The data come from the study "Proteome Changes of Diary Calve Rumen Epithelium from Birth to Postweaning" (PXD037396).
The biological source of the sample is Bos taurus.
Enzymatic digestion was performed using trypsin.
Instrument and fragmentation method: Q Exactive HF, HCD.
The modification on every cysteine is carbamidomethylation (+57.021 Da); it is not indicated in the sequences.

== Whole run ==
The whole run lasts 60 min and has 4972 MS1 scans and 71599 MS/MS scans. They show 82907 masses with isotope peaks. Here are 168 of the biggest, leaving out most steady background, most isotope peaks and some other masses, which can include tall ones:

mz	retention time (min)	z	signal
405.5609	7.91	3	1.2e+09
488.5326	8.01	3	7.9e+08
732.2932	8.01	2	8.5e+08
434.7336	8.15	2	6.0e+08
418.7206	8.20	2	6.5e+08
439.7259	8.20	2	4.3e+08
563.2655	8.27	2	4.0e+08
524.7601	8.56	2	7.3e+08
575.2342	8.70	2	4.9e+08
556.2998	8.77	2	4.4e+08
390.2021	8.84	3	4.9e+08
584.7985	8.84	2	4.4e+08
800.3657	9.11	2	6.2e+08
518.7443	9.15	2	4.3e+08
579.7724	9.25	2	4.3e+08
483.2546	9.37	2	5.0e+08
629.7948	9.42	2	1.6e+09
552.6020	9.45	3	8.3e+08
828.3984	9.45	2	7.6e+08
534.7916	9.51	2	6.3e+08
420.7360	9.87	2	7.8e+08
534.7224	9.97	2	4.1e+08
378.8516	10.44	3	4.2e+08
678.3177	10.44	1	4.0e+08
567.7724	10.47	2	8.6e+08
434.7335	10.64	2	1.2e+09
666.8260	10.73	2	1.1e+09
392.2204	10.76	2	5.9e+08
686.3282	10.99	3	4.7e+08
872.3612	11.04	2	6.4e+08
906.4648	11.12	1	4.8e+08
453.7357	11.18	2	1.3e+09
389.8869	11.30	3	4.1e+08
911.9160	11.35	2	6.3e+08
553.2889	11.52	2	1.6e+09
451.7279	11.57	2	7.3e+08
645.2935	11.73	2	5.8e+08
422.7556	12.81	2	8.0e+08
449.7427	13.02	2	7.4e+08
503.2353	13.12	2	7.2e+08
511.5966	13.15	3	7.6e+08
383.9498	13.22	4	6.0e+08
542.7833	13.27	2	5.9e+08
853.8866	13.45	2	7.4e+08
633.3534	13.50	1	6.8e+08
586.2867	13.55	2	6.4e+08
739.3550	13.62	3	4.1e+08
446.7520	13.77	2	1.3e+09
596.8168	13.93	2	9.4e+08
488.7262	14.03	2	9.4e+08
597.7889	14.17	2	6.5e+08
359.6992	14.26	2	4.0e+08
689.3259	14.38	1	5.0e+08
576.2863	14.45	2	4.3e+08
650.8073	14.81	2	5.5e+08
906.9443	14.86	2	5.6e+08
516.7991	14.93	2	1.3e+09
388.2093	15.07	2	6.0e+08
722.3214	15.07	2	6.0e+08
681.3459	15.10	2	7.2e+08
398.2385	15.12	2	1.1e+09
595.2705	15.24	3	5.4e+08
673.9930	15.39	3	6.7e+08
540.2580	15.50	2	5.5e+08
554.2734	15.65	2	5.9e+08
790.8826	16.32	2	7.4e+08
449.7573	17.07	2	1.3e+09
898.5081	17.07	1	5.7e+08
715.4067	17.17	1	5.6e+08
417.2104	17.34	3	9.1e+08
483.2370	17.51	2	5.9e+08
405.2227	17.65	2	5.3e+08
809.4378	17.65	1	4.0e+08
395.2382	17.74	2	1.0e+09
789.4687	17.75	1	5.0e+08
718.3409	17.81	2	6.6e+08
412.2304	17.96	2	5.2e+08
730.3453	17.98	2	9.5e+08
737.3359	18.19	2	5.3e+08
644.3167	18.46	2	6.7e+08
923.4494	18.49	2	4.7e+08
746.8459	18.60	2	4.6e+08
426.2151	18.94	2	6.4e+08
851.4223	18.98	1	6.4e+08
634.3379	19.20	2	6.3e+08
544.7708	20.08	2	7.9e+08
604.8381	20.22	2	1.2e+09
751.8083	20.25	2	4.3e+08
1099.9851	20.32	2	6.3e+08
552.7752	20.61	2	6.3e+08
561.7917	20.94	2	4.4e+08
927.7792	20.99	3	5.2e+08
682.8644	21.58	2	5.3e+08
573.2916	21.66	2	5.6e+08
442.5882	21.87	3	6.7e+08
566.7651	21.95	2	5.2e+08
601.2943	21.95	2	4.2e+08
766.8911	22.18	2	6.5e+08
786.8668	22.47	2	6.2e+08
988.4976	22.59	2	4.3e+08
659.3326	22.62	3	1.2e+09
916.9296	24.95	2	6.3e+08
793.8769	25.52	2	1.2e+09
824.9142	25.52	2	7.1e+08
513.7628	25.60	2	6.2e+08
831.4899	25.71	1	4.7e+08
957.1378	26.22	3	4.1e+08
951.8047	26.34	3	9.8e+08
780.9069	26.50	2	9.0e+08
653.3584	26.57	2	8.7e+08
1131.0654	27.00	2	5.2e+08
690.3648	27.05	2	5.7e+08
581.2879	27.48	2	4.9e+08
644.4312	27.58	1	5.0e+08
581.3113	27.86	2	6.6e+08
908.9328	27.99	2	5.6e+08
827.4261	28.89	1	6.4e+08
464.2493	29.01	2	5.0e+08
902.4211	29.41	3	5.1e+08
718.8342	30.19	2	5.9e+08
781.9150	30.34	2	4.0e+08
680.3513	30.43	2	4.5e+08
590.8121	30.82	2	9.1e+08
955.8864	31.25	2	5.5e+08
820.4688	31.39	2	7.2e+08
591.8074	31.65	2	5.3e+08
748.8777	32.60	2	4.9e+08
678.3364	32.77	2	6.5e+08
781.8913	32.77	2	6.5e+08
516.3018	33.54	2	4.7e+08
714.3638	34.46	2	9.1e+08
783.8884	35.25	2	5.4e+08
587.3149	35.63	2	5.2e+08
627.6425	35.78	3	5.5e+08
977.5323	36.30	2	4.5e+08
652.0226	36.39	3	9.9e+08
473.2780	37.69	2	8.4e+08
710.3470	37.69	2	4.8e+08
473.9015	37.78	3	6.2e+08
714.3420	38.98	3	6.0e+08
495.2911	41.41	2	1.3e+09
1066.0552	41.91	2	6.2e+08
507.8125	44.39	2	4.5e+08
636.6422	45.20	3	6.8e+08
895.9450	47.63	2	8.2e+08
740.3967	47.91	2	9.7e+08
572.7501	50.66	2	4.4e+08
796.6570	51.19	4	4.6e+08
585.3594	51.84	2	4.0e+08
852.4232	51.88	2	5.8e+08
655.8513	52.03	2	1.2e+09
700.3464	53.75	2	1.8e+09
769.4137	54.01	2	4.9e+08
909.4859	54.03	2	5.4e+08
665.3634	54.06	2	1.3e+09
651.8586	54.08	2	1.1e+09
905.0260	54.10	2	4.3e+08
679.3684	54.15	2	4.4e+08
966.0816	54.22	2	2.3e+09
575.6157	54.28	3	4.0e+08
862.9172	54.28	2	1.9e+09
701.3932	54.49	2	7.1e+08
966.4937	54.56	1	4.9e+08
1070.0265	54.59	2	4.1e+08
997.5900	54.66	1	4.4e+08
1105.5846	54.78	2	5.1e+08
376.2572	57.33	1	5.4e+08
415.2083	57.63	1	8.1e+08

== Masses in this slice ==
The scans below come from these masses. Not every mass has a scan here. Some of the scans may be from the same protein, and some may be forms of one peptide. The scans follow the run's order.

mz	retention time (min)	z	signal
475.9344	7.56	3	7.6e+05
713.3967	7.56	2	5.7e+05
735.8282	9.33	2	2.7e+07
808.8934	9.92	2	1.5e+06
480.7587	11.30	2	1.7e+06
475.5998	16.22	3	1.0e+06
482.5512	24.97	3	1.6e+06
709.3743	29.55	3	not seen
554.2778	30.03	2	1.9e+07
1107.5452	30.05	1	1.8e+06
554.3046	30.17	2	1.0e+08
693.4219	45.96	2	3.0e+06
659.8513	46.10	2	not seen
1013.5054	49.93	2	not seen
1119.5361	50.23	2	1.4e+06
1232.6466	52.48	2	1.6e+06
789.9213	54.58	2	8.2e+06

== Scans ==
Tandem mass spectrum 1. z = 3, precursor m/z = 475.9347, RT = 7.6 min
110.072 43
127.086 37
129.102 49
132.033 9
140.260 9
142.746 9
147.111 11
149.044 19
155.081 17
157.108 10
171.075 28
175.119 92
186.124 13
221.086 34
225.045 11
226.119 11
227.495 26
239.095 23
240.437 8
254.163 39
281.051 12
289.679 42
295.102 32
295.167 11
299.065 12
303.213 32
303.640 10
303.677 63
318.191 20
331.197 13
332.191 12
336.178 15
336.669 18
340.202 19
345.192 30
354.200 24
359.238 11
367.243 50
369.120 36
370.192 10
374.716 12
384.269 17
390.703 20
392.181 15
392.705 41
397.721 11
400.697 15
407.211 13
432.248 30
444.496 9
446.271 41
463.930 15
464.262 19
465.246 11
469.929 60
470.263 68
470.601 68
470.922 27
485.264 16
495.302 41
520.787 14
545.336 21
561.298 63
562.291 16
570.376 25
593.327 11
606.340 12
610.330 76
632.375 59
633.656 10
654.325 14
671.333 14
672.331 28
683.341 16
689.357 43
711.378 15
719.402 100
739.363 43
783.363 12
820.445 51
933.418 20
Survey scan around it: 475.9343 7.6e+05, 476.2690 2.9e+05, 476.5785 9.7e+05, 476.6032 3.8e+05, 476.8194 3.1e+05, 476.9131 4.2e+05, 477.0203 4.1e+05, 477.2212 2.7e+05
Peak assignments: 175.119 -> y1 +R, 359.238 -> y3 +IA, 446.271 -> y4 +S, 545.336 -> y5 +V, 632.375 -> y6 +S, 719.402 -> y7 +S, 820.445 -> y8 +T, 606.340 -> b5, 303.677 -> b5++, 354.200 -> b6++ +T, 397.721 -> b7++ +S, 157.108 -> y1-H2O, 562.291 -> y11-H2O++, 295.167 -> b5-NH3++, 345.192 -> b6-H2O++, 469.929 -> prec-H2O+++, 470.263 -> prec-NH3+++, 110.072 -> H immonium, 470.601 -> prec-NH3+++ isotope
Sequences that fit:
* RKPSHTSSVSIAR: almost certain
Source protein: Echinoderm microtubule-associated protein-like 4 (EML4, A0AAA9S0H3)

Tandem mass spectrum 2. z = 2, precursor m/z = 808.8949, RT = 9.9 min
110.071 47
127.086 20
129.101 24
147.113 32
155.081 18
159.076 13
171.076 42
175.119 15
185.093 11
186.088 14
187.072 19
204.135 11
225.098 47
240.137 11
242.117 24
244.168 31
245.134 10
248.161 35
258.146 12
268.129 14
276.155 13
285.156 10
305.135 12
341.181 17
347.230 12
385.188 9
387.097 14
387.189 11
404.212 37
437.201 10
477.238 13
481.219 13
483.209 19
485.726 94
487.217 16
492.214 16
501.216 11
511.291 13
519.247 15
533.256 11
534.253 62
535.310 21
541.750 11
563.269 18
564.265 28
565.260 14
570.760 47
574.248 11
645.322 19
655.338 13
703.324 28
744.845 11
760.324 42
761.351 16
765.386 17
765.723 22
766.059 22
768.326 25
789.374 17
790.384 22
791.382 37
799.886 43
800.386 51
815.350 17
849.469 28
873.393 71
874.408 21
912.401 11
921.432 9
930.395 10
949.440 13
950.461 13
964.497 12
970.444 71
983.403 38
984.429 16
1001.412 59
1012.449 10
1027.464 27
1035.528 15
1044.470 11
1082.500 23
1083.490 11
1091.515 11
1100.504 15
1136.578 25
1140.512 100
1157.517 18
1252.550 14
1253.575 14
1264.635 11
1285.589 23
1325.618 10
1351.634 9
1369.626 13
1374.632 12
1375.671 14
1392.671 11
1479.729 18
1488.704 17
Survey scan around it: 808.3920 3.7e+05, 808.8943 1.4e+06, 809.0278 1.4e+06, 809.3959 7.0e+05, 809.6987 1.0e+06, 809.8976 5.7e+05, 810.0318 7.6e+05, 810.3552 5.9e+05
Peak assignments: 147.113 -> y1 +K, 248.161 -> y2 +T, 347.230 -> y3 +V, 535.310 -> y5 +ST, 849.469 -> y9, 964.497 -> y10 +D, 1035.528 -> y11 +A, 1136.578 -> y12 +T, 1264.635 -> y13 +Q, 1479.729 -> y15 +SQ, 225.098 -> b2 +HS, 481.219 -> b4 +QQ, 768.326 -> b7 +TAD, 983.403 -> b10 +GSA, 492.214 -> b10++, 1082.500 -> b11 +V, 541.750 -> b11++, 1369.626 -> b14 +STV, 129.101 -> y1-H2O, 1375.671 -> y14-NH3, 483.209 -> b10-H2O++, 1252.550 -> b13-H2O, 1351.634 -> b14-H2O, 799.886 -> prec-H2O++, 800.386 -> prec-NH3++, 240.137 -> internal-SAV-H2O, 258.146 -> internal-SAV, 110.071 -> H immonium
Sequences that fit:
* HSQQTADGSAVSTVTK: almost certain
Source protein: Smoothelin (SMTN, A0A3S5ZPQ3)

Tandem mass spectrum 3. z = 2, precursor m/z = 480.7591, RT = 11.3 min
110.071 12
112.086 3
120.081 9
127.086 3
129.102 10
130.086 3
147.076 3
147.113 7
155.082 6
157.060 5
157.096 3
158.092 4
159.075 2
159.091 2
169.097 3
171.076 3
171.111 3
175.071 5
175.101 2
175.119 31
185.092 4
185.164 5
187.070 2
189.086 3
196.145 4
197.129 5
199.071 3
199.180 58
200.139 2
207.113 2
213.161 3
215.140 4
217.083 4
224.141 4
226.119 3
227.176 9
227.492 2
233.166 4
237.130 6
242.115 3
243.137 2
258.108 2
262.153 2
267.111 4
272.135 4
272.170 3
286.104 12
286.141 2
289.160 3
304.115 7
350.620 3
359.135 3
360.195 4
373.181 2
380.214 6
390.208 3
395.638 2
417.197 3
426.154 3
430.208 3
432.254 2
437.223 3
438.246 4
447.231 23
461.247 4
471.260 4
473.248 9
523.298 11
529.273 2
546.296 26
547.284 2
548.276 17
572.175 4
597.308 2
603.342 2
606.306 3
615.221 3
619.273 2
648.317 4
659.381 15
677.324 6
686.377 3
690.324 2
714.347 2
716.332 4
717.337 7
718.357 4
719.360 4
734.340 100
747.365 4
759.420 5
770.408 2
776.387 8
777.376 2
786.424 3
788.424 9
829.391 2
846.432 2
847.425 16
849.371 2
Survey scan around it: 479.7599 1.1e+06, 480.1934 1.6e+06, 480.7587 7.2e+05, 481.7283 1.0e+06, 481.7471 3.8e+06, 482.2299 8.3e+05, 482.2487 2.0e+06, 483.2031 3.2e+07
Peak assignments: 175.119 -> y1 +R, 289.160 -> y2 +N, 390.208 -> y3 +T, 461.247 -> y4 +A, 548.276 -> y5 +S, 677.324 -> y6 +E, 734.340 -> y7 +G, 847.425 -> y8 +I, 227.176 -> b2 +II, 158.092 -> y1-NH3, 272.135 -> y2-NH3, 373.181 -> y3-NH3, 716.332 -> y7-H2O, 199.180 -> a2, 159.075 -> internal-SA, 171.111 -> internal-IG, 187.070 -> internal-GE, 189.086 -> internal-ES-CO, 199.071 -> internal-ES-H2O, 217.083 -> internal-ES, 112.086 -> R-NH3 immonium
Sequences that fit:
* IIGESATNR: almost certain
Source protein: Flavin-containing monooxygenase 5 (FMO5, A6QLN7)
Further peaks fit a co-eluting peptide: SSELVSANR (2+, m/z 481.75): 175.071 -> b2, 304.115 -> b3, 360.195 -> y3, 417.197 -> b4, 447.231 -> y4, 546.296 -> y5, 659.381 -> y6, 788.424 -> y7

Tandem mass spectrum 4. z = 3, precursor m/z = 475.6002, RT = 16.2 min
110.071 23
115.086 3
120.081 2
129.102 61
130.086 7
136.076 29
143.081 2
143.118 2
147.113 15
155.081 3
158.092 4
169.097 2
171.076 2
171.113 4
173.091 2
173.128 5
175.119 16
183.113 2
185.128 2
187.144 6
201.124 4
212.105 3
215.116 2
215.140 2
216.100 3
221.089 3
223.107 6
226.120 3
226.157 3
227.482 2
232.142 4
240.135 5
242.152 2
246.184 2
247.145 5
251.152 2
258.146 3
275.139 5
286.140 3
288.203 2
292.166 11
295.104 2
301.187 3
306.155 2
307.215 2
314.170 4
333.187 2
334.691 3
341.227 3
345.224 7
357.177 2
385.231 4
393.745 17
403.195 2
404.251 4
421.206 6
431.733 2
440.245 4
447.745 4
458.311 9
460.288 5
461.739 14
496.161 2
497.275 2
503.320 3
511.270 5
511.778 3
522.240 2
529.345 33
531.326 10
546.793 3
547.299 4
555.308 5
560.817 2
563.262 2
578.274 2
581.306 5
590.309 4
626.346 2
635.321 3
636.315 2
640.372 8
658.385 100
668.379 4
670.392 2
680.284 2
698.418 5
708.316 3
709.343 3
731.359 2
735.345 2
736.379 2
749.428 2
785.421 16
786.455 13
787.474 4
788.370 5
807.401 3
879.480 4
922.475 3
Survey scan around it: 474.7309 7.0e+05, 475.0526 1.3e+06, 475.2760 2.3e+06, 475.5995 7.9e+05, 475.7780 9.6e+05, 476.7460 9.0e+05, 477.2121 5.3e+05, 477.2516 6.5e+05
Peak assignments: 147.113 -> y1 +K, 246.184 -> y2 +V, 404.251 -> y4 +AS, 503.320 -> y5 +V, 640.372 -> y6 +H, 341.227 -> b3 +RLA, 670.392 -> b6 +ISE, 785.421 -> b7 +D, 922.475 -> b8 +H, 461.739 -> b8++, 511.270 -> b9++ +V, 546.793 -> b10++ +A, 590.309 -> b11++ +S, 129.102 -> y1-H2O, 130.086 -> y1-NH3, 581.306 -> b11-H2O++, 110.071 -> H immonium, 547.299 -> b10++ isotope
Sequences that fit:
* RLAISEDHVASVK: almost certain
Source protein: Echinoderm microtubule-associated protein-like 4 (EML4, A0AAA9S0H3)

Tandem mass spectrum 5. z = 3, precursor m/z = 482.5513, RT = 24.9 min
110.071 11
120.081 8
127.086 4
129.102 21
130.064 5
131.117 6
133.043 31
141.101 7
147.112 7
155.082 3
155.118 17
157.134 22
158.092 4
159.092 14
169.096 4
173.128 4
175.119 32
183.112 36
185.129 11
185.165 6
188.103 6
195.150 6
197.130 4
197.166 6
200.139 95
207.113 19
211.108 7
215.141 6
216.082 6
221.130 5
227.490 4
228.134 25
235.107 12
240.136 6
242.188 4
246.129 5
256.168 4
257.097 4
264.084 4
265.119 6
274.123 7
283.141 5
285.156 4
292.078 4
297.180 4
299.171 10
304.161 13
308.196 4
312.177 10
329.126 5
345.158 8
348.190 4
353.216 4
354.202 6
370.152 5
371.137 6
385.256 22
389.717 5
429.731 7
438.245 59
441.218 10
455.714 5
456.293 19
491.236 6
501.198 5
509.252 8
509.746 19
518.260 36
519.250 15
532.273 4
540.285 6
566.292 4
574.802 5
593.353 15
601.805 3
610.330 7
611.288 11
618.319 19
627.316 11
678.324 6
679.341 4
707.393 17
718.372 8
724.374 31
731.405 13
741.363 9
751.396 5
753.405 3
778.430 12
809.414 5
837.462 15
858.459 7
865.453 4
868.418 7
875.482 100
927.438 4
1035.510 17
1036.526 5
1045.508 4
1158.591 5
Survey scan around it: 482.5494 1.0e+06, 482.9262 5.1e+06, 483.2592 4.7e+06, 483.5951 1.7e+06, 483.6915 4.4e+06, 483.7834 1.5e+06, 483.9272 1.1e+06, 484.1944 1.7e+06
Peak assignments: 175.119 -> y1 +R, 312.177 -> y2 +H, 441.218 -> y3 +E, 540.285 -> y4 +V, 627.316 -> y5 +S, 741.363 -> y6 +N, 927.438 -> y7 +W, 228.134 -> b2 +QV, 158.092 -> y1-NH3, 455.714 -> y7-NH3++, 211.108 -> b2-NH3, 370.152 -> b3-H2O, 371.137 -> b3-NH3, 501.198 -> b4-H2O, 200.139 -> a2, 110.071 -> H immonium, 133.043 -> C(cam) immonium, 159.092 -> W immonium
Sequences that fit:
* QVCMWNSVEHR: almost certain
Source protein: Echinoderm microtubule-associated protein-like 4 (EML4, A0AAA9S0H3)
Further peaks fit a co-eluting peptide: NLALCPANHAPLR (3+, m/z 482.93): 299.171 -> b3, 385.256 -> y3, 456.293 -> y4, 593.353 -> y5, 707.393 -> y6, 778.430 -> y7, 875.482 -> y8, 1035.510 -> y9

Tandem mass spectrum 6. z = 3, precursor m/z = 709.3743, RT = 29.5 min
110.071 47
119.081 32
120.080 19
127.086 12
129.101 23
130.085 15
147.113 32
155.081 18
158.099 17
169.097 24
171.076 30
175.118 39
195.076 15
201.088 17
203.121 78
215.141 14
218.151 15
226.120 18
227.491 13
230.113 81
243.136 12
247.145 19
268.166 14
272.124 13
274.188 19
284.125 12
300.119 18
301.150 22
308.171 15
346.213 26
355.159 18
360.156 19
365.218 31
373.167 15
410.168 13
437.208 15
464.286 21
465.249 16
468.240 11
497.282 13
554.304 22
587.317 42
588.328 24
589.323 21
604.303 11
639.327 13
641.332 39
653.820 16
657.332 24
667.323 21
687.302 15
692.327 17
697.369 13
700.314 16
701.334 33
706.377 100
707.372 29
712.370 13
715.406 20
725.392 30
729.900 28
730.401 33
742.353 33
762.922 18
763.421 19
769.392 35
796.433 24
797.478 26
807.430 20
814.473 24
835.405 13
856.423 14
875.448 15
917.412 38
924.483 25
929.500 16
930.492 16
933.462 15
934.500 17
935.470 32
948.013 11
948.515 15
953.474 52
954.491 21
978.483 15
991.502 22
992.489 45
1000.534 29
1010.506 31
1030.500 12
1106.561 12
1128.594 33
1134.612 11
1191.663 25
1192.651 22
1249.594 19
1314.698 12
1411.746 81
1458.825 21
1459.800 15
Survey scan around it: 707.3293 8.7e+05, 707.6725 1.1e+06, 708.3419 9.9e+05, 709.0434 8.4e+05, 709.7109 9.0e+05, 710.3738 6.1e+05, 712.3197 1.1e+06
Peak assignments: 175.118 -> y1 +R, 274.188 -> y2 +V, 587.317 -> y5 +PSE, 715.406 -> y6 +K, 814.473 -> y7 +V, 929.500 -> y8 +D, 465.249 -> y8++, 1000.534 -> y9 +A, 1128.594 -> y10 +Q, 1314.698 -> y12 +SV, 1411.746 -> y13 +P, 706.377 -> y13++, 762.922 -> y14++ +L, 230.113 -> b2 +TQ, 301.150 -> b3 +A, 697.369 -> y13-H2O++, 284.125 -> b3-NH3, 272.124 -> internal-AEA, 373.167 -> internal-AEAT, 763.421 -> y14++ isotope
Sequences that fit:
* TQAEATLPSVQADVKPSEVR: almost certain
Source protein: AHNAK nucleoprotein 2 (AHNAK2, A0A3Q1MK97)
Further peaks fit a co-eluting peptide: MVELGHPAVGPIQAHQEALK (3+, m/z 709.04): 147.113 -> y1, 360.156 -> b3, 588.328 -> y5, 667.323 -> b6, 725.392 -> y6, 796.433 -> y7, 835.405 -> b8, 924.483 -> y8, 991.502 -> b10

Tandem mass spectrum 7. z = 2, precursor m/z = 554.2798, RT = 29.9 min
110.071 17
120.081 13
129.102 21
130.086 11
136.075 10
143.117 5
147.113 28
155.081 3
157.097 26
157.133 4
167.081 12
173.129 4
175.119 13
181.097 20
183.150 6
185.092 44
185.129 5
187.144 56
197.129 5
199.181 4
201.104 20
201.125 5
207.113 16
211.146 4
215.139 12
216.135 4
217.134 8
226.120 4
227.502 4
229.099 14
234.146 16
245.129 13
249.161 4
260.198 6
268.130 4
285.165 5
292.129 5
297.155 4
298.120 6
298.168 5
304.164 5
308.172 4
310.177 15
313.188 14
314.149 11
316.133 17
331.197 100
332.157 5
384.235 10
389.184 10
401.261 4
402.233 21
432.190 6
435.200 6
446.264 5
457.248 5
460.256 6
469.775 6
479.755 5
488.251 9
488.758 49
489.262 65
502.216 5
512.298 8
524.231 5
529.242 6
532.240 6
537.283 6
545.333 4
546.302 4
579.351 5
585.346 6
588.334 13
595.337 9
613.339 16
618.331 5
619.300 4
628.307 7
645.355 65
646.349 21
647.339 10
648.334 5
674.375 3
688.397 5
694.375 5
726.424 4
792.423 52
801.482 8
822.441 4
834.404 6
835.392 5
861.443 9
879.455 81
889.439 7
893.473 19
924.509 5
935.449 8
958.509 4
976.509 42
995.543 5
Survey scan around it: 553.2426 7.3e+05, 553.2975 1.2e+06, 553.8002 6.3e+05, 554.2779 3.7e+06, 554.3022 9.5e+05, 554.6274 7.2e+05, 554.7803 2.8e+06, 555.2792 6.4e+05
Peak assignments: 147.113 -> y1 +K, 234.146 -> y2 +S, 331.197 -> y3 +P, 402.233 -> y4 +A, 489.262 -> y5 +S, 588.334 -> y6 +V, 645.355 -> y7 +G, 792.423 -> y8 +F, 879.455 -> y9 +S, 976.509 -> y10 +P, 488.758 -> y10++, 229.099 -> b2 +MP, 316.133 -> b3 +S, 129.102 -> y1-H2O, 130.086 -> y1-NH3, 216.135 -> y2-H2O, 313.188 -> y3-H2O, 861.443 -> y9-H2O, 479.755 -> y10-H2O++, 298.120 -> b3-H2O, 502.216 -> b5-H2O, 201.104 -> a2, 157.097 -> internal-GV, 167.081 -> internal-PS-H2O, 185.092 -> internal-PS, 292.129 -> internal-SFG, 304.164 -> internal-FGV, 314.149 -> internal-PSF-H2O, 332.157 -> internal-PSF, 389.184 -> internal-PSFG, 488.251 -> internal-PSFGV, 120.081 -> F immonium
Sequences that fit:
* MPSFGVSAPSK: almost certain
Source protein: AHNAK nucleoprotein 2 (AHNAK2, A0A3Q1MK97)

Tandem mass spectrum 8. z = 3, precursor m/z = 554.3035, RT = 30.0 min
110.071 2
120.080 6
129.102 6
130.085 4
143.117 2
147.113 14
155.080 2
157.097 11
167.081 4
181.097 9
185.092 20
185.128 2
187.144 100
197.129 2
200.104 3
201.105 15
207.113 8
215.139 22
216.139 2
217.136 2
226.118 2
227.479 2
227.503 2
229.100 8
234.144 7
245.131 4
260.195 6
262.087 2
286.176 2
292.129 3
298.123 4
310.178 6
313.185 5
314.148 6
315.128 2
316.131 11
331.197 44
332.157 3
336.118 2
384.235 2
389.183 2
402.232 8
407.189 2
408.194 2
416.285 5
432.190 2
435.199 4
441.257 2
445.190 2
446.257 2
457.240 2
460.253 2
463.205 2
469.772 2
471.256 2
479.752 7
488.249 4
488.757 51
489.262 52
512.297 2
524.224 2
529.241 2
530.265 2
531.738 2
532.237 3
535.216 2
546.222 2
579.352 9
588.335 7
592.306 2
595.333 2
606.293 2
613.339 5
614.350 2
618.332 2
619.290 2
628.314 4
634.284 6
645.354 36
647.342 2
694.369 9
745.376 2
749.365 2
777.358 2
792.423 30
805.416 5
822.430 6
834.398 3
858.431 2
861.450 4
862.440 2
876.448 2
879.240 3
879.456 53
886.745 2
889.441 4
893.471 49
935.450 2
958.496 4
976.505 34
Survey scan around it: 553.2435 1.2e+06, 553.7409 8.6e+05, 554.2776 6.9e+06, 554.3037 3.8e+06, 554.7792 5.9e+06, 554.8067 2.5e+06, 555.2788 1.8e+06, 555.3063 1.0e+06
Peak assignments: 147.113 -> y1 +K, 234.144 -> y2 +S, 331.197 -> y3 +P, 402.232 -> y4 +A, 489.262 -> y5 +S, 588.335 -> y6 +V, 645.354 -> y7 +G, 792.423 -> y8 +F, 879.456 -> y9 +S, 976.505 -> y10 +P, 488.757 -> y10++, 618.332 -> y12++ +KM, 129.102 -> y1-H2O, 130.085 -> y1-NH3, 313.185 -> y3-H2O, 157.097 -> y3-H2O++, 471.256 -> y5-H2O, 861.450 -> y9-H2O, 958.496 -> y10-H2O, 479.752 -> y10-H2O++, 167.081 -> internal-PS-H2O, 185.092 -> internal-PS, 201.105 -> internal-MP-CO, 229.100 -> internal-MP, 292.129 -> internal-SFG, 298.123 -> internal-MPS-H2O, 314.148 -> internal-PSF-H2O, 316.131 -> internal-MPS, 332.157 -> internal-PSF, 389.183 -> internal-PSFG, 488.249 -> internal-PSFGV, 120.080 -> F immonium
Sequences that fit:
* FKFKMPSFGVSAPSK at M+3: almost certain
Source protein: AHNAK nucleoprotein 2 (AHNAK2, A0A3Q1MK97)

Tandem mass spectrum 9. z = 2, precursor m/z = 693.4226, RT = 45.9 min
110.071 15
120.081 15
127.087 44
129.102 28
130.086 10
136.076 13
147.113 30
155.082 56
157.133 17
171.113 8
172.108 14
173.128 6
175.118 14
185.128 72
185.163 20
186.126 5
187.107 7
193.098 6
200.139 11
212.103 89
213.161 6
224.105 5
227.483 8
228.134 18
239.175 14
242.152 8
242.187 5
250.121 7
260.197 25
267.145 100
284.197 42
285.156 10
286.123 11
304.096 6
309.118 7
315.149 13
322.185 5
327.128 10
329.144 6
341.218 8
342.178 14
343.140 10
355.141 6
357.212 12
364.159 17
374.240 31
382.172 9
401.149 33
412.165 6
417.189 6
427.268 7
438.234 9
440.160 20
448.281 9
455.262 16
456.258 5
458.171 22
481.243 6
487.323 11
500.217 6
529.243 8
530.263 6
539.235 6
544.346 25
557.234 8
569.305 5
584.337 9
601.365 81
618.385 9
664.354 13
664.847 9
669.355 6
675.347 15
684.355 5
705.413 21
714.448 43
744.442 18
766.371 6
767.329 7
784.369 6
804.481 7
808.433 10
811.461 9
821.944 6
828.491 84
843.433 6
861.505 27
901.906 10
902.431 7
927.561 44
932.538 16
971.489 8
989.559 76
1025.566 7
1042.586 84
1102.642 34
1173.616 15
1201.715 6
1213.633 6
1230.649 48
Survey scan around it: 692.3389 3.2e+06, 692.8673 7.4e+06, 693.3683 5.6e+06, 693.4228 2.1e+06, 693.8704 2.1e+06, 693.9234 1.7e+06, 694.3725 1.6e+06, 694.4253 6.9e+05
Peak assignments: 147.113 -> y1 +K, 260.197 -> y2 +I, 448.281 -> y4 +TS, 618.385 -> y6 +GL, 705.413 -> y7 +S, 804.481 -> y8 +V, 861.505 -> y9 +G, 932.538 -> y10 +A, 989.559 -> y11 +G, 1102.642 -> y12 +I, 1201.715 -> y13 +V, 601.365 -> y13++, 185.128 -> b2 +IA, 284.197 -> b3 +V, 129.102 -> y1-H2O, 130.086 -> y1-NH3, 242.187 -> y2-H2O, 157.133 -> a2, 228.134 -> internal-AGV, 242.152 -> internal-IGA, 285.156 -> internal-GAGV, 341.218 -> internal-AVIG, 357.212 -> internal-VSGL
Sequences that fit:
* IAVIGAGVSGLTSIK: almost certain
Source protein: Flavin-containing monooxygenase 5 (FMO5, A6QLN7)
Further peaks fit a co-eluting peptide: GPGMDVNLGGLNLK (2+, m/z 692.87): 155.082 -> b2, 212.103 -> b3, 374.240 -> y3, 458.171 -> b5, 487.323 -> y4, 544.346 -> y5, 714.448 -> y7, 784.369 -> b8, 828.491 -> y8, 927.561 -> y9, 1042.586 -> y10, 1230.649 -> y12

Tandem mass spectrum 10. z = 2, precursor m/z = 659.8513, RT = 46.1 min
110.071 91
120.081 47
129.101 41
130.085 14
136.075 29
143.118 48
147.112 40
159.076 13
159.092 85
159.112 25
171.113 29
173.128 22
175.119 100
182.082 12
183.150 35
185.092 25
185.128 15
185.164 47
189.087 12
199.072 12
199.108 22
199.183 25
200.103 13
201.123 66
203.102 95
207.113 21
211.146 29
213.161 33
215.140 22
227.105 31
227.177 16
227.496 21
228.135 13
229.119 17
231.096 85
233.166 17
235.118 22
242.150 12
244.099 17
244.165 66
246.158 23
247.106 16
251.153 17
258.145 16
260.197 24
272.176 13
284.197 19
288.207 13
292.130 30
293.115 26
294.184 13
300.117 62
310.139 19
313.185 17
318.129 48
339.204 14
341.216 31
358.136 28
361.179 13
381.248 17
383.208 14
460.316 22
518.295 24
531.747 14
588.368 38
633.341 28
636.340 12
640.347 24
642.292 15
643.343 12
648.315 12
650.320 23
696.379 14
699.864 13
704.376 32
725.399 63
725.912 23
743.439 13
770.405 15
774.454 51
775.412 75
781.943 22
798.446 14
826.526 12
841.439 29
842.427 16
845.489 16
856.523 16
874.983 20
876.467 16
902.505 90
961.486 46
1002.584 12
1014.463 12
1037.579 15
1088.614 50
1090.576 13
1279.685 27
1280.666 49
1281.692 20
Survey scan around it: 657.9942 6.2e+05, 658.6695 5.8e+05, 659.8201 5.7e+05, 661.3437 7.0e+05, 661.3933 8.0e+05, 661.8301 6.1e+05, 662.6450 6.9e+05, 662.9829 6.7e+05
Peak assignments: 147.112 -> y1 +K, 260.197 -> y2 +L, 460.316 -> y4 +SI, 588.368 -> y6 +GA, 774.454 -> y7 +W, 845.489 -> y8 +A, 902.505 -> y9 +G, 1088.614 -> y11 +SV, 231.096 -> b2 +TE, 318.129 -> b3 +S, 129.101 -> y1-H2O, 130.085 -> y1-NH3, 300.117 -> b3-H2O, 203.102 -> a2, 228.135 -> internal-VGA, 159.092 -> W immonium
Sequences that fit:
* TESVGAWGASILK: almost certain
Source protein: AHNAK nucleoprotein 2 (AHNAK2, A0A3Q1MK97)

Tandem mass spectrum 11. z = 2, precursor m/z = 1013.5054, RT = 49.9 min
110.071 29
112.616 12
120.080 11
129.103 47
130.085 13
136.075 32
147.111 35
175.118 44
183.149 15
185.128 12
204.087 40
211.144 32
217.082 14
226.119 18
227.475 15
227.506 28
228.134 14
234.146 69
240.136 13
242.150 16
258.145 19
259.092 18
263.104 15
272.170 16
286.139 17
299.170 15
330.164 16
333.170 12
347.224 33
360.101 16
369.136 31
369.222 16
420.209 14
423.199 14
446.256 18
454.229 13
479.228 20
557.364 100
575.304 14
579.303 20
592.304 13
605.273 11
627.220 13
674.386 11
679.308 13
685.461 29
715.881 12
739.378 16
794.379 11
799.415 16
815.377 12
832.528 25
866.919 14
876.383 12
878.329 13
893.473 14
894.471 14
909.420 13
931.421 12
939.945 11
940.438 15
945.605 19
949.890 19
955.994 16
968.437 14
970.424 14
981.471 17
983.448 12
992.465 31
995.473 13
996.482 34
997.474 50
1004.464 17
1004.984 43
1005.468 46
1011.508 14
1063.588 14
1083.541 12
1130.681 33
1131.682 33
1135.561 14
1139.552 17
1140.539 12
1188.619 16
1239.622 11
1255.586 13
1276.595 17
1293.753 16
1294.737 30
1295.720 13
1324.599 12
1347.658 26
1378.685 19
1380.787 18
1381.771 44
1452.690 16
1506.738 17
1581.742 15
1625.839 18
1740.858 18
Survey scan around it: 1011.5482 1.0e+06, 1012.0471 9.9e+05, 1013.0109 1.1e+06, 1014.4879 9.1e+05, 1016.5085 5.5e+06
Peak assignments: 147.111 -> y1 +K, 234.146 -> y2 +S, 347.224 -> y3 +I, 557.364 -> y5 +PI, 685.461 -> y6 +K, 832.528 -> y7 +F, 945.605 -> y8 +I, 1131.682 -> y10 +GQ(+0.98), 1294.737 -> y11 +Y, 1381.771 -> y12 +S, 1625.839 -> y14 +DE, 1740.858 -> y15 +D, 955.994 -> y17++ +GI, 286.139 -> b3 +DGI, 940.438 -> b17++, 129.103 -> y1-H2O, 130.085 -> y1-NH3, 627.220 -> b6-H2O, 258.145 -> a3, 1004.984 -> prec-NH3++, 360.101 -> internal-DDE, 120.080 -> F immonium, 136.075 -> Y immonium
Sequences that fit:
* DGIDDESYGQ(+0.98)IFKPIISK: highly likely
Source protein: a variant or close relative of Histone deacetylase 1 (HDAC1, Q32PJ8)

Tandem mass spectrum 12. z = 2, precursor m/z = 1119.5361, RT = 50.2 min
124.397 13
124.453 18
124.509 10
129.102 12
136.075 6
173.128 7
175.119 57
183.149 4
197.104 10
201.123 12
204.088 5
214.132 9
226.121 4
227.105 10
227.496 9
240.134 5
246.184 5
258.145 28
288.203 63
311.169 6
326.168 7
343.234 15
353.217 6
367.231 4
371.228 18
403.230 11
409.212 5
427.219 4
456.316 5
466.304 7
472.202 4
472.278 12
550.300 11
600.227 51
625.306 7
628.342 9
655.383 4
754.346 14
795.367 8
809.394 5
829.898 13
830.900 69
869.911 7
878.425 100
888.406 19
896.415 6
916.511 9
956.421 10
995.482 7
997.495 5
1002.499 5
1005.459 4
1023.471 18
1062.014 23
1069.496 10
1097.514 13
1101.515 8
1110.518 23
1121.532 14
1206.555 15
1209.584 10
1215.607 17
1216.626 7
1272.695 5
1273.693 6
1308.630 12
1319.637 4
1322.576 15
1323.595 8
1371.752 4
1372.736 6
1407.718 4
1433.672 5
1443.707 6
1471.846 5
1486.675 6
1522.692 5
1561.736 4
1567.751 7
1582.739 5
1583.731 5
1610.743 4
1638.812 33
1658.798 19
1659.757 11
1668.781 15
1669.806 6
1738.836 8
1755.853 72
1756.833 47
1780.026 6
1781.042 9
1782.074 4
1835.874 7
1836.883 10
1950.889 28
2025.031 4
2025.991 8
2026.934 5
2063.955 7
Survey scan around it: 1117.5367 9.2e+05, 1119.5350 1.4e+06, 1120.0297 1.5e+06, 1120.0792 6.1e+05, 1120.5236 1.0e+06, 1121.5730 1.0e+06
Peak assignments: 175.119 -> y1 +R, 288.203 -> y2 +I, 403.230 -> y3 +D, 795.367 -> y6 +NYD, 1023.471 -> y8 +VE, 1322.576 -> y11 +PSD, 1582.739 -> y13 +FI, 214.132 -> b2 +GR, 916.511 -> b8, 1215.607 -> b11 +PSD, 1443.707 -> b13 +VE, 1835.874 -> b16 +NYD, 1950.889 -> b17 +D, 2063.955 -> b18 +I, 1005.459 -> y8-H2O, 197.104 -> b2-NH3, 136.075 -> Y immonium, 1583.731 -> y13 isotope, 1836.883 -> b16 isotope
Sequences that fit:
* GRPITMFIPSDVENYDDIR: highly likely
Source protein: Echinoderm microtubule-associated protein-like 4 (EML4, A0AAA9S0H3)

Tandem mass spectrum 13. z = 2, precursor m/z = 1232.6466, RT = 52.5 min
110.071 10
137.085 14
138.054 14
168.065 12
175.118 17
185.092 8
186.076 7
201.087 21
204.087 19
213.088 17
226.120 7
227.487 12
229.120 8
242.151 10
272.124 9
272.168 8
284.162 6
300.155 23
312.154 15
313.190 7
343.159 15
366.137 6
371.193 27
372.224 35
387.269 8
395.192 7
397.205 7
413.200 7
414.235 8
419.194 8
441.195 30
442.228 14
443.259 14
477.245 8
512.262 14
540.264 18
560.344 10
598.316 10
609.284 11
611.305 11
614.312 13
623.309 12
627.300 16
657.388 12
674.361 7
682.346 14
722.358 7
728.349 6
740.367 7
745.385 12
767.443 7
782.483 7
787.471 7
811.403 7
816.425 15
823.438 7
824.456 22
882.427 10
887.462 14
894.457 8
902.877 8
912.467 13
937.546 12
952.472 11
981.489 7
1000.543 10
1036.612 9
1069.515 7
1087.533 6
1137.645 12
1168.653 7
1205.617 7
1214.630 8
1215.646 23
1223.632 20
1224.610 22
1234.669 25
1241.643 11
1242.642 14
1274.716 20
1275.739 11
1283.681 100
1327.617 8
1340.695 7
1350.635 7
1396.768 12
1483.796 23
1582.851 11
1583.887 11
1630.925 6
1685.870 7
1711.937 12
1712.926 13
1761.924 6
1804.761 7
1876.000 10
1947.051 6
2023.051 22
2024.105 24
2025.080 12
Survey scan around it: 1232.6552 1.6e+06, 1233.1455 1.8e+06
Peak assignments: 372.224 -> y4, 443.259 -> y5 +A, 657.388 -> y7 +TL, 1000.543 -> y10 +EVD, 1283.681 -> y13 +PSV, 1396.768 -> y14 +L, 1483.796 -> y15 +S, 1582.851 -> y16 +V, 1711.937 -> y17 +E, 2023.051 -> y20 +PDV, 201.087 -> b2 +AE, 300.155 -> b3 +V, 371.193 -> b4 +A, 442.228 -> b5 +A, 882.427 -> b9, 981.489 -> b10 +V, 414.235 -> a5, 1223.632 -> prec-H2O++, 226.120 -> internal-APG, 242.151 -> internal-VAA, 284.162 -> internal-PSV, 312.154 -> internal-PDV, 413.200 -> internal-PSVE, 441.195 -> internal-PDVE, 540.264 -> internal-PDVEV, 627.300 -> internal-PDVEVS, 1712.926 -> y17 isotope
Sequences that fit:
* AEVAAPDVEVSLPSVEVDTLAPGAK: almost certain
Source protein: AHNAK nucleoprotein 2 (AHNAK2, A0A3Q1MK97)

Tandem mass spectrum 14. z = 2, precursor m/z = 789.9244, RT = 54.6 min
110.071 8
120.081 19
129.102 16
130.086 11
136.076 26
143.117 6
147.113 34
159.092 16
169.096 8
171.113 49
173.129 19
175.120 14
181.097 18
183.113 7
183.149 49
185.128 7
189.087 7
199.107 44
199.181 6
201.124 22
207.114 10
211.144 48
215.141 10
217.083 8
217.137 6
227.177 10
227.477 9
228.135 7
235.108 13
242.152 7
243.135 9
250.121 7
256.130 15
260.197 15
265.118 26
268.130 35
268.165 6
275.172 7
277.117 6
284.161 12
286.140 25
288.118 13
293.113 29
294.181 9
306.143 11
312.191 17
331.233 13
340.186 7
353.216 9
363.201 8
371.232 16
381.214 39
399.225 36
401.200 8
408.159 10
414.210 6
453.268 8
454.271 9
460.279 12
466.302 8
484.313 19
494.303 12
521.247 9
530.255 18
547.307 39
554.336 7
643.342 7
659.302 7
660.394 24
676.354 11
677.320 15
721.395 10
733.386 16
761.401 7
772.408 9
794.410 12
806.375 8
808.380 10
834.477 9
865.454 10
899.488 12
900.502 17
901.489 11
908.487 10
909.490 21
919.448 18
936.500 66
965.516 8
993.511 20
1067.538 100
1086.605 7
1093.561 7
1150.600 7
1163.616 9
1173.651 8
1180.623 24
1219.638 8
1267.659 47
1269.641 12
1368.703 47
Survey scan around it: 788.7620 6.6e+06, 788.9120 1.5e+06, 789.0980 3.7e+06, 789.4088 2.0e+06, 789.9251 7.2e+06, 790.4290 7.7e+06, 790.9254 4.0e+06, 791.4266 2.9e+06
Peak assignments: 147.113 -> y1 +K, 260.197 -> y2 +I, 331.233 -> y3 +A, 460.279 -> y4 +E, 547.307 -> y5 +S, 660.394 -> y6 +I, 936.500 -> y8 +FE, 1067.538 -> y9 +M, 1180.623 -> y10 +I, 1267.659 -> y11 +S, 1368.703 -> y12 +T, 733.386 -> y13++ +P, 211.144 -> b2 +LP, 312.191 -> b3 +T, 399.225 -> b4 +S, 643.342 -> b6 +IM, 919.448 -> b8 +FE, 129.102 -> y1-H2O, 130.086 -> y1-NH3, 1163.616 -> y10-NH3, 676.354 -> y12-NH3++, 294.181 -> b3-H2O, 381.214 -> b4-H2O, 494.303 -> b5-H2O, 772.408 -> b7-H2O, 183.149 -> a2, 171.113 -> internal-PT-CO, 173.129 -> internal-SI-CO, 181.097 -> internal-PT-H2O, 183.113 -> internal-SI-H2O, 185.128 -> internal-AI, 189.087 -> internal-TS, 199.107 -> internal-PT, 201.124 -> internal-SI, 215.141 -> internal-EI-CO, 217.083 -> internal-SE, 243.135 -> internal-EI, 268.130 -> internal-PTS-H2O, 277.117 -> internal-FE, 286.140 -> internal-PTS, 288.118 -> internal-SEA, 401.200 -> internal-ISEA, 408.159 -> internal-MFE, 120.081 -> F immonium
Sequences that fit:
* LPTSIMFEISEAIK: almost certain
Source protein: ABI family member 3 binding protein (ABI3BP, A0AAA9SBL0)

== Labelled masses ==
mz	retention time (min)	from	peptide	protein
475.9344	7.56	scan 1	RKPSHTSSVSIAR	EML4
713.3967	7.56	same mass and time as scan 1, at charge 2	RKPSHTSSVSIAR	EML4
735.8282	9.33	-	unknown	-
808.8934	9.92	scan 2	HSQQTADGSAVSTVTK	SMTN
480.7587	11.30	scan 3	IIGESATNR	FMO5
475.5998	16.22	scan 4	RLAISEDHVASVK	EML4
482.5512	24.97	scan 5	QVCMWNSVEHR	EML4
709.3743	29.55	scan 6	TQAEATLPSVQADVKPSEVR	AHNAK2
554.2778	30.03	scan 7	MPSFGVSAPSK	AHNAK2
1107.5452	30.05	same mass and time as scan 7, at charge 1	MPSFGVSAPSK	AHNAK2
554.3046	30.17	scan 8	FKFKMPSFGVSAPSK at M+3	AHNAK2
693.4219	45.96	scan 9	IAVIGAGVSGLTSIK	FMO5
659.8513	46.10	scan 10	TESVGAWGASILK	AHNAK2
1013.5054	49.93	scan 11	DGIDDESYGQ(+0.98)IFKPIISK	a variant or close relative of HDAC1
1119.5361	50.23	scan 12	GRPITMFIPSDVENYDDIR	EML4
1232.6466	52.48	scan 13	AEVAAPDVEVSLPSVEVDTLAPGAK	AHNAK2
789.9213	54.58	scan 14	LPTSIMFEISEAIK	ABI3BP

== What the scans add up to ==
- Scans 1, 4, 5 and 12: 4 peptides of Echinoderm microtubule-associated protein-like 4 (EML4, A0AAA9S0H3). These scans cover residues 68-80, 108-120, 261-279 and 643-653 of its 1009 residues.
- Scans 3 and 9: 2 peptides of Flavin-containing monooxygenase 5 (FMO5, A6QLN7). These scans cover residues 6-20 and 247-255 of its 533 residues.
- Scans 6, 7, 8, 10 and 13: 5 peptides of AHNAK nucleoprotein 2 (AHNAK2, A0A3Q1MK97). These scans cover residues 505-519, 627-651, 3724-3743 and 5349-5361 of its 5697 residues.